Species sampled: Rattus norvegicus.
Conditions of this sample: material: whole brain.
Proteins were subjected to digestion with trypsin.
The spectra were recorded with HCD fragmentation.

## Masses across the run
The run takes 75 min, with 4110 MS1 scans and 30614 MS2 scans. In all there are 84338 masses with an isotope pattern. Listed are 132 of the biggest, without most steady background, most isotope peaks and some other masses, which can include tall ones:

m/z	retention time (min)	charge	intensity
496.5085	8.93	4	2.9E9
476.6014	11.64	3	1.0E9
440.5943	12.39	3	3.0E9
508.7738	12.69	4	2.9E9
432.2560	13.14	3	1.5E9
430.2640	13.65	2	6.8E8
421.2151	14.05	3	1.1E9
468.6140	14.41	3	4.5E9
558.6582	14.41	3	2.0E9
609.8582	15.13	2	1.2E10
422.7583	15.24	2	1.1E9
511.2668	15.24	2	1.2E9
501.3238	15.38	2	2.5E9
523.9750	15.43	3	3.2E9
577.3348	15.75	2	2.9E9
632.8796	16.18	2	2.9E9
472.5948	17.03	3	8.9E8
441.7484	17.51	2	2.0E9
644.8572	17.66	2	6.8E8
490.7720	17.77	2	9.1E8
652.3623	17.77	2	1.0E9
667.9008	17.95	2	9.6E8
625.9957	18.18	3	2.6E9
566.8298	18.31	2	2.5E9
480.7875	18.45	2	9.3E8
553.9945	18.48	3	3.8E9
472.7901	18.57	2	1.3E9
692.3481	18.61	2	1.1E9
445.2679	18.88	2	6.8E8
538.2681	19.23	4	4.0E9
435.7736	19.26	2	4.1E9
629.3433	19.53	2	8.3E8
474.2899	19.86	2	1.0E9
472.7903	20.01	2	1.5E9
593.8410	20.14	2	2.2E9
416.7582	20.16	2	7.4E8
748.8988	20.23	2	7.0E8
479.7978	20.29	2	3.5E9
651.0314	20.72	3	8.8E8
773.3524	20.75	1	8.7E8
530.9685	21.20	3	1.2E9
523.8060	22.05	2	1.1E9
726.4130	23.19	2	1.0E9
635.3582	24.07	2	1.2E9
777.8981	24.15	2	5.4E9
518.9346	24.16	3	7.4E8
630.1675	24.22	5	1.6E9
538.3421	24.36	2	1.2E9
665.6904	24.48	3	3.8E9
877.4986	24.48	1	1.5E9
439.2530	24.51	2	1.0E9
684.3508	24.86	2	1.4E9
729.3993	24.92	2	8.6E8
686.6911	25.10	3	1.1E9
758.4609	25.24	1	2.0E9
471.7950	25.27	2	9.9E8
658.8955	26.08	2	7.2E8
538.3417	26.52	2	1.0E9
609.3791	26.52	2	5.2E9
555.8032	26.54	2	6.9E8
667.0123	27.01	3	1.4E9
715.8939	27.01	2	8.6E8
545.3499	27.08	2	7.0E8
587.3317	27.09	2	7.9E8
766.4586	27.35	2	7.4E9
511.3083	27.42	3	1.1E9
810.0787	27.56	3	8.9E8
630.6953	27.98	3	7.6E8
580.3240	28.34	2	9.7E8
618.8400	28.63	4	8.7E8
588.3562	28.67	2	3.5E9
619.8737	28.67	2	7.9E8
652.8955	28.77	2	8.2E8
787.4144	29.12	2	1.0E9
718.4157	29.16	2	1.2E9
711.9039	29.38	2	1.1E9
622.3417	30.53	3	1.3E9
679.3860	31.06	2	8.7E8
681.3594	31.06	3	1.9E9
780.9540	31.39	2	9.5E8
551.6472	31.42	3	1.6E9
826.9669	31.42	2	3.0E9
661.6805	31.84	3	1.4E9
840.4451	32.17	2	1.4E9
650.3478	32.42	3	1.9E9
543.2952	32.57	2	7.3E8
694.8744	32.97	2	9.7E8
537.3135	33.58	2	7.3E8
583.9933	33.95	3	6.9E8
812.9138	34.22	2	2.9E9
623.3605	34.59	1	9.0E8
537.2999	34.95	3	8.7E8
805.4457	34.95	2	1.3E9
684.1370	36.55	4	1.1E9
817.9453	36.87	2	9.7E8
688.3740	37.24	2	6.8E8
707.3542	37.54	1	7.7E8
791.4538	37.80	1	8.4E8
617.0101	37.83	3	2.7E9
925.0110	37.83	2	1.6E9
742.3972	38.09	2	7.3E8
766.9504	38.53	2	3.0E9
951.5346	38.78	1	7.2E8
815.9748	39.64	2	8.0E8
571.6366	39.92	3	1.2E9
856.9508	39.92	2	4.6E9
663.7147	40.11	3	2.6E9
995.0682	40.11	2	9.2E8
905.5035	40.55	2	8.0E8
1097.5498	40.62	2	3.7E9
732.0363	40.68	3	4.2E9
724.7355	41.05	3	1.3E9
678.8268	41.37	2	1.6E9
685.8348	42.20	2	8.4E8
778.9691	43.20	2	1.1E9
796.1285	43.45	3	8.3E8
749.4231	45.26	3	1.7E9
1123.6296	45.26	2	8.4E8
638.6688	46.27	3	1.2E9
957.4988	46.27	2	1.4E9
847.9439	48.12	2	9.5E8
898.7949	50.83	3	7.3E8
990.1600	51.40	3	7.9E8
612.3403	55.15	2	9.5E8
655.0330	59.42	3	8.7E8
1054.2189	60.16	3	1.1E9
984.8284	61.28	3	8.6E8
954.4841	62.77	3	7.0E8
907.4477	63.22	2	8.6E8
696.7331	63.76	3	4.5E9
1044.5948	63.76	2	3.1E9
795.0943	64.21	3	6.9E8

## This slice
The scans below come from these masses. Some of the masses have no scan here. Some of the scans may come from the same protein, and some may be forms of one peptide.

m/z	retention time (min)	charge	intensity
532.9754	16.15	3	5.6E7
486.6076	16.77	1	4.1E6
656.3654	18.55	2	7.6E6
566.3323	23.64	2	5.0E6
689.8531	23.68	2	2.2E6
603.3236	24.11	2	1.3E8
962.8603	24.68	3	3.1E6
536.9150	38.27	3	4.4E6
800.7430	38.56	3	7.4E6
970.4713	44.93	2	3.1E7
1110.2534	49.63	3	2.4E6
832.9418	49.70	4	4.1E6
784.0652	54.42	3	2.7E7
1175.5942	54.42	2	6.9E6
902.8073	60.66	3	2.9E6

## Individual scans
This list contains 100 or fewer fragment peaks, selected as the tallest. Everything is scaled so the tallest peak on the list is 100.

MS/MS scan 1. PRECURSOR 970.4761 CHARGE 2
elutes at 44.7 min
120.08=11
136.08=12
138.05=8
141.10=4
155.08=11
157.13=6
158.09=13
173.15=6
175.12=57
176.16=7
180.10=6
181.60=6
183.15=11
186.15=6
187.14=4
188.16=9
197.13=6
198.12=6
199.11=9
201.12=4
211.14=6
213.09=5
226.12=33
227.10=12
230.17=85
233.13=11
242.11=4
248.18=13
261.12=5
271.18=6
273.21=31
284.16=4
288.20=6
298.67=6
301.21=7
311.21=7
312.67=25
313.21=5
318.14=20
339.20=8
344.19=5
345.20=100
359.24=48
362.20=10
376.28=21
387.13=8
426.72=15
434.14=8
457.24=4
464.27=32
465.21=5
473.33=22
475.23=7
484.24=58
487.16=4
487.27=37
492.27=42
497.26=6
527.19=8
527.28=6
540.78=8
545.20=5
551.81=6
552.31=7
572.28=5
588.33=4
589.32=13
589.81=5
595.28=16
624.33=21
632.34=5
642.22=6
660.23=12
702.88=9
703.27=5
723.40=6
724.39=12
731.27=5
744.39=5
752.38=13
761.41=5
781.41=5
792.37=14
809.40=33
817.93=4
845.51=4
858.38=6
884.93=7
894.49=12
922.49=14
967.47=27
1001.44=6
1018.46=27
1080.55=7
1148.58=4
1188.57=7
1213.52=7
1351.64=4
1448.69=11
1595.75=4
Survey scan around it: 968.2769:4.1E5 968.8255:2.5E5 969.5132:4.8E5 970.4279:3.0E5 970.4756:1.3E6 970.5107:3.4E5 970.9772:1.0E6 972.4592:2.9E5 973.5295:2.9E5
Possible peptides:
1) [TMT6plex]-DFPYGIPEC[Carbamidomethyl]GTDALR | 99%
Fragment ions:
y_1 +R	175.12
y_2 +L	288.20
y_3 +A	359.24
y_6 +GTD	632.34
y_7 +C[Carbamidomethyl]	792.37
y_9 +PE	1018.46
y_11 +GI	1188.57
y_12 +Y	1351.64
y_13 +P	1448.69
y_14 +F	1595.75
b_1 +[TMT6plex]-D	345.20
b_2 +F	492.27
b_3 +P	589.32
b_4 +Y	752.38
b_5 +G	809.40
b_6 +I	922.49
b_8 +PE	1148.58
y_1-NH3	158.09
y_2-NH3	271.18
y_4-NH3	457.24
y_9-NH3	1001.44
a_2	464.27
a_4	724.39
a_5	781.41
a_6	894.49
internal PYG	318.14
internal PEC[Carbamidomethyl]	387.13
internal C[Carbamidomethyl]GTD	434.14
internal FPYG	465.21
internal PEC[Carbamidomethyl]GT	545.20
internal PEC[Carbamidomethyl]GTD	660.23
immonium F	120.08
immonium Y	136.08
cleaved tag	230.17

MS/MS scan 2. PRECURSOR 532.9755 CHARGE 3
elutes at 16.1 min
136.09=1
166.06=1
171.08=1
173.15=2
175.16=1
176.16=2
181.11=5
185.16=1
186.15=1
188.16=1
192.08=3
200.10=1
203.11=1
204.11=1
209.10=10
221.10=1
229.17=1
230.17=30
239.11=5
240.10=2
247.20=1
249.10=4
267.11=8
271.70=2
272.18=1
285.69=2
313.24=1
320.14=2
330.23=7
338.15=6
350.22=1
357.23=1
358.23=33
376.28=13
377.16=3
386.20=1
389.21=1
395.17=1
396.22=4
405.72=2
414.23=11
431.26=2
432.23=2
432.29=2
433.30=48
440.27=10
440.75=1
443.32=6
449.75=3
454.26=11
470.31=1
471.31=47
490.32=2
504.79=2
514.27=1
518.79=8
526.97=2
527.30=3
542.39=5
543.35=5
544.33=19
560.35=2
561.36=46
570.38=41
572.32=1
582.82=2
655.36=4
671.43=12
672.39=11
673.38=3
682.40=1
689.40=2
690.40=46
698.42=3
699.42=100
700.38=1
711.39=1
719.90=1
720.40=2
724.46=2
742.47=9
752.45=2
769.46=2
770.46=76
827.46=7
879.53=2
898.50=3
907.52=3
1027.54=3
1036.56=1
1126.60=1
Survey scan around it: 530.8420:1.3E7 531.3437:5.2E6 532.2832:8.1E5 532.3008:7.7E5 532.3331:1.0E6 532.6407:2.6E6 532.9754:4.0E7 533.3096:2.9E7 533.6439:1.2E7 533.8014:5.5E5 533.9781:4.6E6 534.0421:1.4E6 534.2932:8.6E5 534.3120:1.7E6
Possible peptides:
1) [TMT6plex]-QLVEAHEQGK[TMT6plex] | 99%
Fragment ions:
y_1 +K[TMT6plex]	376.28
y_2 +G	433.30
y_3 +Q	561.36
y_4 +E	690.40
y_5 +H	827.46
y_5²⁺	414.23
y_6 +A	898.50
y_6²⁺	449.75
y_7 +E	1027.54
y_7²⁺	514.27
y_8 +V	1126.60
b_1 +[TMT6plex]-Q	358.23
b_2 +L	471.31
b_3 +V	570.38
b_4 +E	699.42
b_5 +A	770.46
b_6 +H	907.52
b_6²⁺	454.26
b_7 +E	1036.56
b_7²⁺	518.79
b_8²⁺ +Q	582.82
y_3-H2O	543.35
y_3-NH3	544.33
y_4-H2O	672.39
y_4-NH3	673.38
y_5-NH3²⁺	405.72
y_6-H2O²⁺	440.75
b_4-NH3	682.40
b_5-H2O	752.45
a_1	330.23
a_2	443.32
a_3	542.39
a_4	671.43
a_5	742.47
a_6	879.53
parent-H2O³⁺	526.97
parent-NH3³⁺	527.30
internal AH-CO	181.11
internal AH	209.10
internal HE-CO	239.11
internal HE-H2O	249.10
internal HE	267.11
internal EAH-H2O	320.14
internal EAH	338.15
internal HEQ-H2O	377.16
internal HEQ	395.17
cleaved tag	230.17

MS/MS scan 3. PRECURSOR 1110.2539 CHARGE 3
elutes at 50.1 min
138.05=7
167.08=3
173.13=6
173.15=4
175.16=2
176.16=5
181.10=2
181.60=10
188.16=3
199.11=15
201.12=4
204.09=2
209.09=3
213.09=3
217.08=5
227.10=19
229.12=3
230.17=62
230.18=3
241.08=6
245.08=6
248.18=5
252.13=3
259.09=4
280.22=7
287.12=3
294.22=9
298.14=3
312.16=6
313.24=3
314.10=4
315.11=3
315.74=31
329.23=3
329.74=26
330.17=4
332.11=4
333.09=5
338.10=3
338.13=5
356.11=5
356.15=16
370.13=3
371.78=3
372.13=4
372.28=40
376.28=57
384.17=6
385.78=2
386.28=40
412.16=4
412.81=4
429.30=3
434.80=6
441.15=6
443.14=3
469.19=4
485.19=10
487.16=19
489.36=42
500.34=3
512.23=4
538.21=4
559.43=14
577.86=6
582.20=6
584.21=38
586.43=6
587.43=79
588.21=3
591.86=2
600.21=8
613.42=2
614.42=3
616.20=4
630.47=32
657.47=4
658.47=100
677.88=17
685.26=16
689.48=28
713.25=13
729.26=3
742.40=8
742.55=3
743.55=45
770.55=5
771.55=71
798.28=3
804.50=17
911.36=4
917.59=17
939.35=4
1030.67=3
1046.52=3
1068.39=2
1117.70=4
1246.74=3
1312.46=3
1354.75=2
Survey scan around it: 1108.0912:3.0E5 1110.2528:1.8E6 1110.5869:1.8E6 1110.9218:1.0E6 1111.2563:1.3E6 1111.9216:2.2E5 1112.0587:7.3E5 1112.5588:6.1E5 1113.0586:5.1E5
Possible peptides:
1) [TMT6plex]-K[TMT6plex]AIPPGC[Carbamidomethyl]GDEPEEEDESILDTVIK[TMT6plex] | 99%
Fragment ions:
y_1 +K[TMT6plex]	376.28
y_2 +I	489.36
y_4 +TV	689.48
y_5 +D	804.50
y_6 +L	917.59
y_7 +I	1030.67
y_8 +S	1117.70
y_9 +E	1246.74
b_1 +[TMT6plex]-K[TMT6plex]	587.43
b_1²⁺	294.22
b_2 +A	658.47
b_2²⁺	329.74
b_3 +I	771.55
b_3²⁺	386.28
b_4²⁺ +P	434.80
b_7²⁺ +PGC[Carbamidomethyl]	591.86
b_9 +GD	1354.75
b_9²⁺	677.88
b_10²⁺ +E	742.40
a_1	559.43
a_2	630.47
a_3	743.55
internal SI-CO	173.13
internal EP-CO	199.11
internal SI	201.12
internal EP-H2O	209.09
internal ES	217.08
internal EP	227.10
internal LD	229.12
internal EE-H2O	241.08
internal DE	245.08
internal PPG	252.13
internal EE	259.09
internal ESI-H2O	312.16
internal DES-H2O	314.10
internal PGC[Carbamidomethyl]	315.11
internal ESI	330.17
internal DES	332.11
internal C[Carbamidomethyl]GD	333.09
internal EPE-H2O	338.13
internal EPE	356.15
internal PGC[Carbamidomethyl]G	372.13
internal PPGC[Carbamidomethyl]	412.16
internal PPGC[Carbamidomethyl]G	469.19
internal EPEE	485.19
internal PGC[Carbamidomethyl]GD	487.16
internal PPGC[Carbamidomethyl]GD	584.21
internal PEEED	600.21
internal PGC[Carbamidomethyl]GDE	616.20
internal PEEEDE	729.26
cleaved tag	230.17

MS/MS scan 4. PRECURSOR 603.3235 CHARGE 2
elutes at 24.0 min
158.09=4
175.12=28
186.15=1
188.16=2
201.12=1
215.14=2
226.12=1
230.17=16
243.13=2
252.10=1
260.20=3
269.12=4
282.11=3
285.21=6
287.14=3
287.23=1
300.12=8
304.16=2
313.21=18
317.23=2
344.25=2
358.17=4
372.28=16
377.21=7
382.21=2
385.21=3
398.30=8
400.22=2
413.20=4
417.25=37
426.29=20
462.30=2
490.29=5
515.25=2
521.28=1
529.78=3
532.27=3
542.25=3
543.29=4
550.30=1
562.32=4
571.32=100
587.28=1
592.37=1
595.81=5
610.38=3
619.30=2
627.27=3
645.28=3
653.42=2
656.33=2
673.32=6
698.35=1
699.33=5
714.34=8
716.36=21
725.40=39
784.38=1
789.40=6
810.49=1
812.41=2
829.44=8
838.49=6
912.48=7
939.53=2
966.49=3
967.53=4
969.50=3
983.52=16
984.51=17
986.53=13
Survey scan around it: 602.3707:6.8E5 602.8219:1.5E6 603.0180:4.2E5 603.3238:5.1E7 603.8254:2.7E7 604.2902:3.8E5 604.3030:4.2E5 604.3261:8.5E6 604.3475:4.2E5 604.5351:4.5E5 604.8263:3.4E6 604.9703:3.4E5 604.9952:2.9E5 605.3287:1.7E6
Possible peptides:
1) [TMT6plex]-M[Oxidation]IPSDLER | 99%
Fragment ions:
y_1 +R	175.12
y_2 +E	304.16
y_3 +L	417.25
y_4 +D	532.27
y_5 +S	619.30
y_6 +P	716.36
y_7 +I	829.44
b_1 +[TMT6plex]-M[Oxidation]	377.21
b_2 +I	490.29
b_5 +PSD	789.40
y_1-NH3	158.09
y_2-NH3	287.14
y_3-NH3	400.22
y_4-NH3	515.25
y_6-H2O	698.35
y_6-NH3	699.33
y_7-NH3	812.41
b_2-CH4SO	426.29
b_4-CH4SO	610.38
b_5-CH4SO	725.40
b_6-CH4SO	838.49
b_7-CH4SO	967.53
a_2	462.30
parent-CH4SO²⁺	571.32
internal PSD-H2O	282.11
internal PSD	300.12
internal IPSD	413.20
internal PSDLE	542.25
cleaved tag	230.17

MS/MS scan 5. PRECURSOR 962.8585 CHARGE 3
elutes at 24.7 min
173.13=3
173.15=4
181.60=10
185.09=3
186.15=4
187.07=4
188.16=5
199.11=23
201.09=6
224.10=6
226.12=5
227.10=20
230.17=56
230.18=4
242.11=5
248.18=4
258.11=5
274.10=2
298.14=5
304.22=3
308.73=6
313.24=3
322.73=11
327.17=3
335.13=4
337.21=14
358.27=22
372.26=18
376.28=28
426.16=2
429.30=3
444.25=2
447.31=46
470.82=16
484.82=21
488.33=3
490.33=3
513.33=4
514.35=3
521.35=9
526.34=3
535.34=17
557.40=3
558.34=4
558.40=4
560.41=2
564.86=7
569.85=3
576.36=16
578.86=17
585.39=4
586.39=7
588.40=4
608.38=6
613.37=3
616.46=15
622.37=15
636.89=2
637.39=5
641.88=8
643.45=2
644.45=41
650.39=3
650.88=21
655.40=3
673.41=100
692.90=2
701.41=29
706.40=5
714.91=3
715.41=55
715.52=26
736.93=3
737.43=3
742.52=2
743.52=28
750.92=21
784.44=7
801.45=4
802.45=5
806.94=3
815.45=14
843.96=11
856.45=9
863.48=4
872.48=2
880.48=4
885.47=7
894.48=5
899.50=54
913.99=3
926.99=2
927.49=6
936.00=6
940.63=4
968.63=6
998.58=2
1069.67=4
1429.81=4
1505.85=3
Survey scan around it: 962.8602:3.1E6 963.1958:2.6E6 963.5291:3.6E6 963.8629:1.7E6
Possible peptides:
1) [TMT6plex]-GK[TMT6plex]VPQTSSGEAEGTTVPEPEAK[TMT6plex] | 99%
Fragment ions:
y_1 +K[TMT6plex]	376.28
y_2 +A	447.31
y_3 +E	576.36
y_4 +P	673.41
y_4²⁺	337.21
y_5 +E	802.45
y_6 +P	899.50
y_7 +V	998.58
b_2 +[TMT6plex]-GK[TMT6plex]	644.45
b_2²⁺	322.73
b_3 +V	743.52
b_3²⁺	372.26
b_5 +PQ	968.63
b_5²⁺	484.82
b_6 +T	1069.67
b_6²⁺	535.34
b_7²⁺ +S	578.86
b_8²⁺ +S	622.37
b_9²⁺ +G	650.88
b_10 +E	1429.81
b_10²⁺	715.41
b_11²⁺ +A	750.92
b_12²⁺ +E	815.45
b_13²⁺ +G	843.96
b_14²⁺ +T	894.48
y_1-H2O	358.27
y_2-H2O	429.30
y_3-H2O	558.34
y_4-H2O	655.40
y_5-H2O	784.44
b_6-H2O²⁺	526.34
b_7-H2O²⁺	569.85
b_8-H2O²⁺	613.37
b_9-H2O²⁺	641.88
b_10-H2O²⁺	706.40
b_12-NH3²⁺	806.94
b_14-H2O²⁺	885.47
b_15-H2O²⁺	936.00
a_2	616.46
a_3	715.52
a_5	940.63
internal GE	187.07
internal PE-CO	199.11
internal EA	201.09
internal PQ	226.12
internal PE	227.10
internal GEA	258.11
internal SGE	274.10
internal PEA	298.14
internal PQT	327.17
cleaved tag	230.17

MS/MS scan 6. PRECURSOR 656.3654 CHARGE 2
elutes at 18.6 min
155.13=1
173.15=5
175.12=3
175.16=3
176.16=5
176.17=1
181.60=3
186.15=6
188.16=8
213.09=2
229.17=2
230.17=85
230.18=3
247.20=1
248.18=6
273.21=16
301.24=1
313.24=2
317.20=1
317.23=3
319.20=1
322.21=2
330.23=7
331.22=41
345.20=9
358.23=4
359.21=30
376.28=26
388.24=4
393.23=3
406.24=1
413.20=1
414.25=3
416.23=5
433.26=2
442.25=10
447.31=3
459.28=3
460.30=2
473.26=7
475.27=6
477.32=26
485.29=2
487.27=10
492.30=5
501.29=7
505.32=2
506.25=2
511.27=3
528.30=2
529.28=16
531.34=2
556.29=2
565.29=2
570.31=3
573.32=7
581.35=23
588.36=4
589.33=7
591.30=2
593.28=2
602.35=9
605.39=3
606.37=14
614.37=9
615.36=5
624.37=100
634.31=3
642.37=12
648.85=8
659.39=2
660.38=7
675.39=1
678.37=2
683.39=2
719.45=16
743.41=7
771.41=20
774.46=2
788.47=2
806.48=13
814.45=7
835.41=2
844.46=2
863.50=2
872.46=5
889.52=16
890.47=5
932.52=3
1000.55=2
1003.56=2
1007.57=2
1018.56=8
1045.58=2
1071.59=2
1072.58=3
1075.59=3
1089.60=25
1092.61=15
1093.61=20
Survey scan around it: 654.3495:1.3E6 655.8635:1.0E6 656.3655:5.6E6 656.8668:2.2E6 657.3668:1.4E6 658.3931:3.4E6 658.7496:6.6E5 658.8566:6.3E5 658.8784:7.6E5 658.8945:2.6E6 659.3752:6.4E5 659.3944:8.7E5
Possible peptides:
1) [TMT6plex]-EM[Oxidation]SLETK[TMT6plex] | 99%
Fragment ions:
y_1 +K[TMT6plex]	376.28
y_2 +T	477.32
y_3 +E	606.37
y_4 +L	719.45
y_5 +S	806.48
b_1 +[TMT6plex]-E	359.21
b_2 +M[Oxidation]	506.25
b_3 +S	593.28
b_5 +LE	835.41
y_2-NH3	460.30
y_3-H2O	588.36
y_5-H2O	788.47
y_6-CH4SO	889.52
b_2-CH4SO	442.25
b_3-CH4SO	529.28
b_4-CH4SO	642.37
b_5-CH4SO	771.41
b_6-CH4SO	872.46
a_1	331.22
a_3	565.29
parent-CH4SO²⁺	624.37
cleaved tag	230.17

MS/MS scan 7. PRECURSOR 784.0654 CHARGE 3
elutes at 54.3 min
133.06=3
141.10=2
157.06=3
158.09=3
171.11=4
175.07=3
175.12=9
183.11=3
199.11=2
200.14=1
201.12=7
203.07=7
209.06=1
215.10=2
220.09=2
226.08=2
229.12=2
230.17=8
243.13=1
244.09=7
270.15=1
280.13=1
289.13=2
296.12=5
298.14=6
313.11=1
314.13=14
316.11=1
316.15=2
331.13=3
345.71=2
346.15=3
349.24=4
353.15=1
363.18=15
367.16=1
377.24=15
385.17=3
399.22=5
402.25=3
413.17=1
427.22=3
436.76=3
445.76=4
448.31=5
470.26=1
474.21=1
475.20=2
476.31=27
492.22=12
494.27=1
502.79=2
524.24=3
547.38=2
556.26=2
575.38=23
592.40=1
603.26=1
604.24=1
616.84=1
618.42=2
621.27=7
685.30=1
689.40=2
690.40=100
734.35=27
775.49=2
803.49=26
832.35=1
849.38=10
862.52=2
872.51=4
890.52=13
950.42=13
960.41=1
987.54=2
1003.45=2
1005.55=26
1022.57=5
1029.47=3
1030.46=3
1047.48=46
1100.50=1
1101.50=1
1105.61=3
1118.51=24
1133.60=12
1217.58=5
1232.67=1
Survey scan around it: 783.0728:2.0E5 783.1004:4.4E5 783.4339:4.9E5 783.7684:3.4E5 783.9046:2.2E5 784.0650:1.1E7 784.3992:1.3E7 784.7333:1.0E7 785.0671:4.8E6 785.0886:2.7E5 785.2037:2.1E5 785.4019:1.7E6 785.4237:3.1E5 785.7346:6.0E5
Possible peptides:
1) [TMT6plex]-FVVDLSDQVAPTDIEEGMR | 99%
Fragment ions:
y_1 +R	175.12
y_3 +GM	363.18
y_4 +E	492.22
y_5 +E	621.27
y_6 +I	734.35
y_7 +D	849.38
y_8 +T	950.42
y_9 +P	1047.48
y_9²⁺	524.24
y_10 +A	1118.51
y_11 +V	1217.58
b_1 +[TMT6plex]-F	377.24
b_2 +V	476.31
b_3 +V	575.38
b_4 +D	690.40
b_5 +L	803.49
b_6 +S	890.52
b_7 +D	1005.55
b_8 +Q	1133.60
b_9 +V	1232.67
y_1-NH3	158.09
y_2-NH3	289.13
y_3-NH3	346.15
y_4-H2O	474.21
y_4-NH3	475.20
y_5-H2O	603.26
y_5-NH3	604.24
y_7-NH3	832.35
y_9-H2O	1029.47
y_9-NH3	1030.46
y_10-H2O	1100.50
y_10-NH3	1101.50
b_6-H2O	872.51
b_7-H2O	987.54
a_1	349.24
a_2	448.31
a_3	547.38
a_5	775.49
a_6	862.52
a_8	1105.61
internal VA	171.11
internal SD-CO	175.07
internal LS-H2O	183.11
internal PT	199.11
internal LS	201.12
internal SD	203.07
internal VD	215.10
internal DL	229.12
internal IE	243.13
internal DQ	244.09
internal APT	270.15
internal PTD-H2O	296.12
internal DLS-H2O	298.14
internal SDQ-H2O	313.11
internal PTD	314.13
internal EEG	316.11
internal DLS	316.15
internal SDQ	331.13
internal APTD	385.17
internal PTDI	427.22
internal PTDIE	556.26
internal PTDIEE	685.30
cleaved tag	230.17

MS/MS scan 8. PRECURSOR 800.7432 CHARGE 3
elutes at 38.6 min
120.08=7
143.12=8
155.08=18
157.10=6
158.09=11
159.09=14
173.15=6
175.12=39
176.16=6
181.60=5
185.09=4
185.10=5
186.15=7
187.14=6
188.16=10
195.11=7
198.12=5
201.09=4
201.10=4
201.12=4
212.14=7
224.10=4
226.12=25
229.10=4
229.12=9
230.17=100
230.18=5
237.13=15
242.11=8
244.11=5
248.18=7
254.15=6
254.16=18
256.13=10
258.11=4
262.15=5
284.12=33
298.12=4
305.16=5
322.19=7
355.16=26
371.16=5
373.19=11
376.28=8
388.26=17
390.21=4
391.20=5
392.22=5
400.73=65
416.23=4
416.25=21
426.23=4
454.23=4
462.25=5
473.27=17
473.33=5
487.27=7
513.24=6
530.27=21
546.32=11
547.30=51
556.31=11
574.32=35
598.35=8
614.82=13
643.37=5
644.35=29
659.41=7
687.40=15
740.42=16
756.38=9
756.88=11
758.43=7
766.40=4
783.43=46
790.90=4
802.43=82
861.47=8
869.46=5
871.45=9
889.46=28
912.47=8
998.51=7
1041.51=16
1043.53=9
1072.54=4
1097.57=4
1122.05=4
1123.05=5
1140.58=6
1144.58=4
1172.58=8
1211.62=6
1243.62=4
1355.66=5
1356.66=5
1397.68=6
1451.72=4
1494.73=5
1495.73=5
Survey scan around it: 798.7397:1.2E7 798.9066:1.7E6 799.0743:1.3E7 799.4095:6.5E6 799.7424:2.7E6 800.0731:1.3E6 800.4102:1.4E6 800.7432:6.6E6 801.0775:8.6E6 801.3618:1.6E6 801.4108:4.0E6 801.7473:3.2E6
Possible peptides:
1) [TMT6plex]-WGTLDSPGEAVEEPRPQFR | 99%
Fragment ions:
y_1 +R	175.12
y_2 +F	322.19
y_4 +PQ	547.30
y_6²⁺ +PR	400.73
y_10²⁺	614.82
y_13²⁺ +PGE	756.38
b_1 +[TMT6plex]-W	416.25
b_2 +G	473.27
b_3 +T	574.32
b_4 +L	687.40
b_5 +D	802.43
b_6 +S	889.46
b_8 +PG	1043.53
b_9 +E	1172.58
b_10 +A	1243.62
y_1-NH3	158.09
y_2-NH3	305.16
y_4-NH3	530.27
y_6-NH3	783.43
y_6-NH3²⁺	392.22
y_7-NH3	912.47
y_8-NH3	1041.51
y_9-NH3	1140.58
y_10-NH3	1211.62
y_12-NH3	1397.68
y_13-NH3	1494.73
y_14-H2O²⁺	790.90
b_3-H2O	556.31
b_6-H2O	871.45
a_1	388.26
a_3	546.32
a_4	659.41
a_6	861.47
a_9	1144.58
internal PG	155.08
internal SP-CO	157.10
internal SP	185.09
internal PQ-CO	198.12
internal EA	201.09
internal LD-CO	201.12
internal SPG-H2O	224.10
internal PQ	226.12
internal LD	229.12
internal SPG	242.11
internal PR	254.16
internal GEA	258.11
internal PGE	284.12
internal PGEA	355.16
internal SPGE	371.16
internal PQF	373.19
internal PGEAV	454.23
immonium F	120.08
immonium W	159.09
cleaved tag	230.17
y_13²⁺ 13C	756.88
y_13-NH3 13C	1495.73

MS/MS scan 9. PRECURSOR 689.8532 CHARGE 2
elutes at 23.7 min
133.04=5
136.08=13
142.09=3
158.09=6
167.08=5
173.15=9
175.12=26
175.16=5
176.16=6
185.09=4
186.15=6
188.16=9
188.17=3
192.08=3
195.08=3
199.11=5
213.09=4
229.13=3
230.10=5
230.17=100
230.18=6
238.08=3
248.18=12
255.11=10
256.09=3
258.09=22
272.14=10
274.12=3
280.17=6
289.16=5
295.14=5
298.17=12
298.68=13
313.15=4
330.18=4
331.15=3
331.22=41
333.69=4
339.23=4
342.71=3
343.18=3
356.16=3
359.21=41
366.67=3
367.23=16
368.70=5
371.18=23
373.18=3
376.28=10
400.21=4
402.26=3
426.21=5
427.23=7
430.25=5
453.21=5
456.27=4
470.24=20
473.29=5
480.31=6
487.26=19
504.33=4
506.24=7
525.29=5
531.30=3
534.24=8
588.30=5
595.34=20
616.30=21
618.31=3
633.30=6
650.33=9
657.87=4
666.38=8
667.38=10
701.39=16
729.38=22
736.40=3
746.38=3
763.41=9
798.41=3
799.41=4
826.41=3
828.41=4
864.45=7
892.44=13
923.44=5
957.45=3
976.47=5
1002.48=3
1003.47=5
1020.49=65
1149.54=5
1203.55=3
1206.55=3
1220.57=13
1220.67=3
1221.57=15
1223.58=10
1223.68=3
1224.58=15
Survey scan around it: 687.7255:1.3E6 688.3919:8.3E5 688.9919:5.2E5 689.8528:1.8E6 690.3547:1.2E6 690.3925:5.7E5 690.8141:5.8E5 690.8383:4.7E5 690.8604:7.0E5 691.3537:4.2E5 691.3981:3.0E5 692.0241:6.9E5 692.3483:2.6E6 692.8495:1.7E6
Possible peptides:
1) [TMT6plex]-EPC[Carbamidomethyl]LYPTNR | 99%
Fragment ions:
y_1 +R	175.12
y_2 +N	289.16
y_4 +PT	487.26
y_5 +Y	650.33
y_6 +L	763.41
y_7 +C[Carbamidomethyl]	923.44
y_8 +P	1020.49
b_1 +[TMT6plex]-E	359.21
b_2 +P	456.27
b_3 +C[Carbamidomethyl]	616.30
b_4 +L	729.38
b_5 +Y	892.44
y_1-NH3	158.09
y_2-NH3	272.14
y_3-NH3	373.18
y_4-NH3	470.24
y_5-NH3	633.30
y_6-NH3	746.38
y_8-H2O	1002.48
y_8-NH3	1003.47
a_1	331.22
a_3	588.30
a_4	701.39
a_5	864.45
internal PTN-H2O	295.14
internal PTN	313.15
internal PC[Carbamidomethyl]L	371.18
internal PC[Carbamidomethyl]LY	534.24
immonium C(cam)	133.04
immonium Y	136.08
cleaved tag	230.17

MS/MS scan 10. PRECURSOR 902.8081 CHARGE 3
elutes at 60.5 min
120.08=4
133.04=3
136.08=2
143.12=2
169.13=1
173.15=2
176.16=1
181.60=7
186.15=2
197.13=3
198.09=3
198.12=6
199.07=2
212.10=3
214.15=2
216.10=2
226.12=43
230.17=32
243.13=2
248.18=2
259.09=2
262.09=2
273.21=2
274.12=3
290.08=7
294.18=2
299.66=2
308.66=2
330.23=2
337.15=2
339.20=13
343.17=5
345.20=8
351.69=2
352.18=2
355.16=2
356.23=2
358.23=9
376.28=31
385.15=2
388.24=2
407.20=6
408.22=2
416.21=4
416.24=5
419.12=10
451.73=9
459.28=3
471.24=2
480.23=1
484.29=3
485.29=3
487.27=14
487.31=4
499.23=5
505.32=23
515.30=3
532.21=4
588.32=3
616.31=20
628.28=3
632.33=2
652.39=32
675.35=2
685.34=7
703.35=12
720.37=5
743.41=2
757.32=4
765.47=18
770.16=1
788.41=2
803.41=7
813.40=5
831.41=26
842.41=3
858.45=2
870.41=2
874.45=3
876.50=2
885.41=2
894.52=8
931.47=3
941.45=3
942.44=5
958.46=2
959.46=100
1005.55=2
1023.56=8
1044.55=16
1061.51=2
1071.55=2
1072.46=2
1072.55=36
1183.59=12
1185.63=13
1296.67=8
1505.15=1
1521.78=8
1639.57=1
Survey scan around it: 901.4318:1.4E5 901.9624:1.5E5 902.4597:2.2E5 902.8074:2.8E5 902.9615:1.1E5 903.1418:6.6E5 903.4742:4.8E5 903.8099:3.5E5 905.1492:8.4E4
Possible peptides:
1) [TMT6plex]-QEESQAGIIPQLC[Carbamidomethyl]EELFEK[TMT6plex] | 99%
Fragment ions:
y_1 +K[TMT6plex]	376.28
y_2 +E	505.32
y_3 +F	652.39
y_4 +L	765.47
y_5 +E	894.52
y_6 +E	1023.56
y_7 +C[Carbamidomethyl]	1183.59
y_8 +L	1296.67
y_10 +PQ	1521.78
b_1 +[TMT6plex]-Q	358.23
b_2 +E	487.27
b_3 +E	616.31
b_4 +S	703.35
b_5 +Q	831.41
b_7 +AG	959.46
b_8 +I	1072.55
b_9 +I	1185.63
y_2-H2O	487.31
y_5-H2O	876.50
y_6-H2O	1005.55
b_4-H2O	685.34
b_5-H2O	813.40
b_6-NH3	885.41
b_7-H2O	941.45
b_7-NH3	942.44
a_1	330.23
a_2	459.28
a_3	588.32
a_4	675.35
a_5	803.41
a_7	931.47
a_8	1044.55
internal SQ-H2O	198.09
internal PQ-CO	198.12
internal SQ	216.10
internal PQ	226.12
internal EL	243.13
internal EE	259.09
internal C[Carbamidomethyl]E-CO	262.09
internal LC[Carbamidomethyl]	274.12
internal C[Carbamidomethyl]E	290.08
internal IPQ	339.20
internal C[Carbamidomethyl]EE	419.12
internal PQLC[Carbamidomethyl]	499.23
internal LC[Carbamidomethyl]EE	532.21
internal PQLC[Carbamidomethyl]E	628.28
internal PQLC[Carbamidomethyl]EE	757.32
immonium F	120.08
immonium C(cam)	133.04
cleaved tag	230.17

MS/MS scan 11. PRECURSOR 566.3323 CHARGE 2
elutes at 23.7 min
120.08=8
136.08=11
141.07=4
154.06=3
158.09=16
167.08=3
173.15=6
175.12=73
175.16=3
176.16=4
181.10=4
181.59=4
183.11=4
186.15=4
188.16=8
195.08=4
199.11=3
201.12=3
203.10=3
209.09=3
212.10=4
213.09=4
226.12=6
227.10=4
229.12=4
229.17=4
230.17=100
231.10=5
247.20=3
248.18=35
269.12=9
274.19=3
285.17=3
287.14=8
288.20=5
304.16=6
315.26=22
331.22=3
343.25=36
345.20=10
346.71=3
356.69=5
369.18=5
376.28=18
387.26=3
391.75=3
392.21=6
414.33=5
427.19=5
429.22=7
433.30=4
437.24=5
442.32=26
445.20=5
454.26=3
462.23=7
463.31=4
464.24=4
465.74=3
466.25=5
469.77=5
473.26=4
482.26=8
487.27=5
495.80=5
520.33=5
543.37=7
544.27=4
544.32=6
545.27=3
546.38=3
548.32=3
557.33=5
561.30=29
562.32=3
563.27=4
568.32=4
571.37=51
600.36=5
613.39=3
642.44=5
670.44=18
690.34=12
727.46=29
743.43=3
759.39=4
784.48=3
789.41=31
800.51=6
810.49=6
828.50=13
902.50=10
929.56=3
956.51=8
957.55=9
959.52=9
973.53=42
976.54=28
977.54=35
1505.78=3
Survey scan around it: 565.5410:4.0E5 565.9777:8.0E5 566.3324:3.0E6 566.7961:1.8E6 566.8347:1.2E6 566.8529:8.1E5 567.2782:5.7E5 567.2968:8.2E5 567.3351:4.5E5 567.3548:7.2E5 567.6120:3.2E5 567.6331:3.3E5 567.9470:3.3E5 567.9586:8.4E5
Possible peptides:
1) [TMT6plex]-LVEVGTER | 99%
Fragment ions:
y_1 +R	175.12
y_2 +E	304.16
y_4 +GT	462.23
y_5 +V	561.30
y_6 +E	690.34
y_7 +V	789.41
b_1 +[TMT6plex]-L	343.25
b_2 +V	442.32
b_3 +E	571.37
b_4 +V	670.44
b_5 +G	727.46
b_6 +T	828.50
b_7 +E	957.55
y_1-NH3	158.09
y_2-NH3	287.14
y_4-NH3	445.20
y_5-NH3	544.27
b_6-H2O	810.49
a_1	315.26
a_2	414.33
a_3	543.37
a_4	642.44
a_6	800.51
a_7	929.56
parent-H2O²⁺	557.33
internal VE-CO	201.12
internal TE-CO	203.10
internal TE-H2O	213.09
internal VE	229.12
internal TE	231.10
cleaved tag	230.17

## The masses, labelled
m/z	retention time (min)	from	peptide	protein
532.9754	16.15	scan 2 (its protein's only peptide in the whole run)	[TMT6plex]-QLVEAHEQGK[TMT6plex]	Elp3 (rests on one peptide)
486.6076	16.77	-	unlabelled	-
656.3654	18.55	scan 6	[TMT6plex]-EM[Oxidation]SLETK[TMT6plex]	Zfp512
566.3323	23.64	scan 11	[TMT6plex]-LVEVGTER	Gprasp1
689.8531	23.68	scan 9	[TMT6plex]-EPC[Carbamidomethyl]LYPTNR	Gprasp1
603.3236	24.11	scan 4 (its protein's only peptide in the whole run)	[TMT6plex]-M[Oxidation]IPSDLER	Gad2 (rests on one peptide)
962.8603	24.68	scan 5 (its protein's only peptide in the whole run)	[TMT6plex]-GK[TMT6plex]VPQTSSGEAEGTTVPEPEAK[TMT6plex]	Rcsd1 (rests on one peptide)
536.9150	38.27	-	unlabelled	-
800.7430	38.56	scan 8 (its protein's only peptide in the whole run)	[TMT6plex]-WGTLDSPGEAVEEPRPQFR	Ano8 (rests on one peptide)
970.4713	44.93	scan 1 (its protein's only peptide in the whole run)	[TMT6plex]-DFPYGIPEC[Carbamidomethyl]GTDALR	Vars2 (rests on one peptide)
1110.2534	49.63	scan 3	[TMT6plex]-K[TMT6plex]AIPPGC[Carbamidomethyl]GDEPEEEDESILDTVIK[TMT6plex]	Cplx1
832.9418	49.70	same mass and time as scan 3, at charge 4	[TMT6plex]-K[TMT6plex]AIPPGC[Carbamidomethyl]GDEPEEEDESILDTVIK[TMT6plex]	Cplx1
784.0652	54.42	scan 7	[TMT6plex]-FVVDLSDQVAPTDIEEGMR	Psmc2
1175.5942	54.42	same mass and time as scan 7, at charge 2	[TMT6plex]-FVVDLSDQVAPTDIEEGMR	Psmc2
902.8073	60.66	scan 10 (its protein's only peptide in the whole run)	[TMT6plex]-QEESQAGIIPQLC[Carbamidomethyl]EELFEK[TMT6plex]	Kif1b (rests on one peptide)

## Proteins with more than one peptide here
- Scans 9 and 11: 2 peptides of G-protein coupled receptor-associated sorting protein 1 (Gprasp1, Q920R4). These scans cover residues 677-685 and 1047-1054 of its 1346 residues.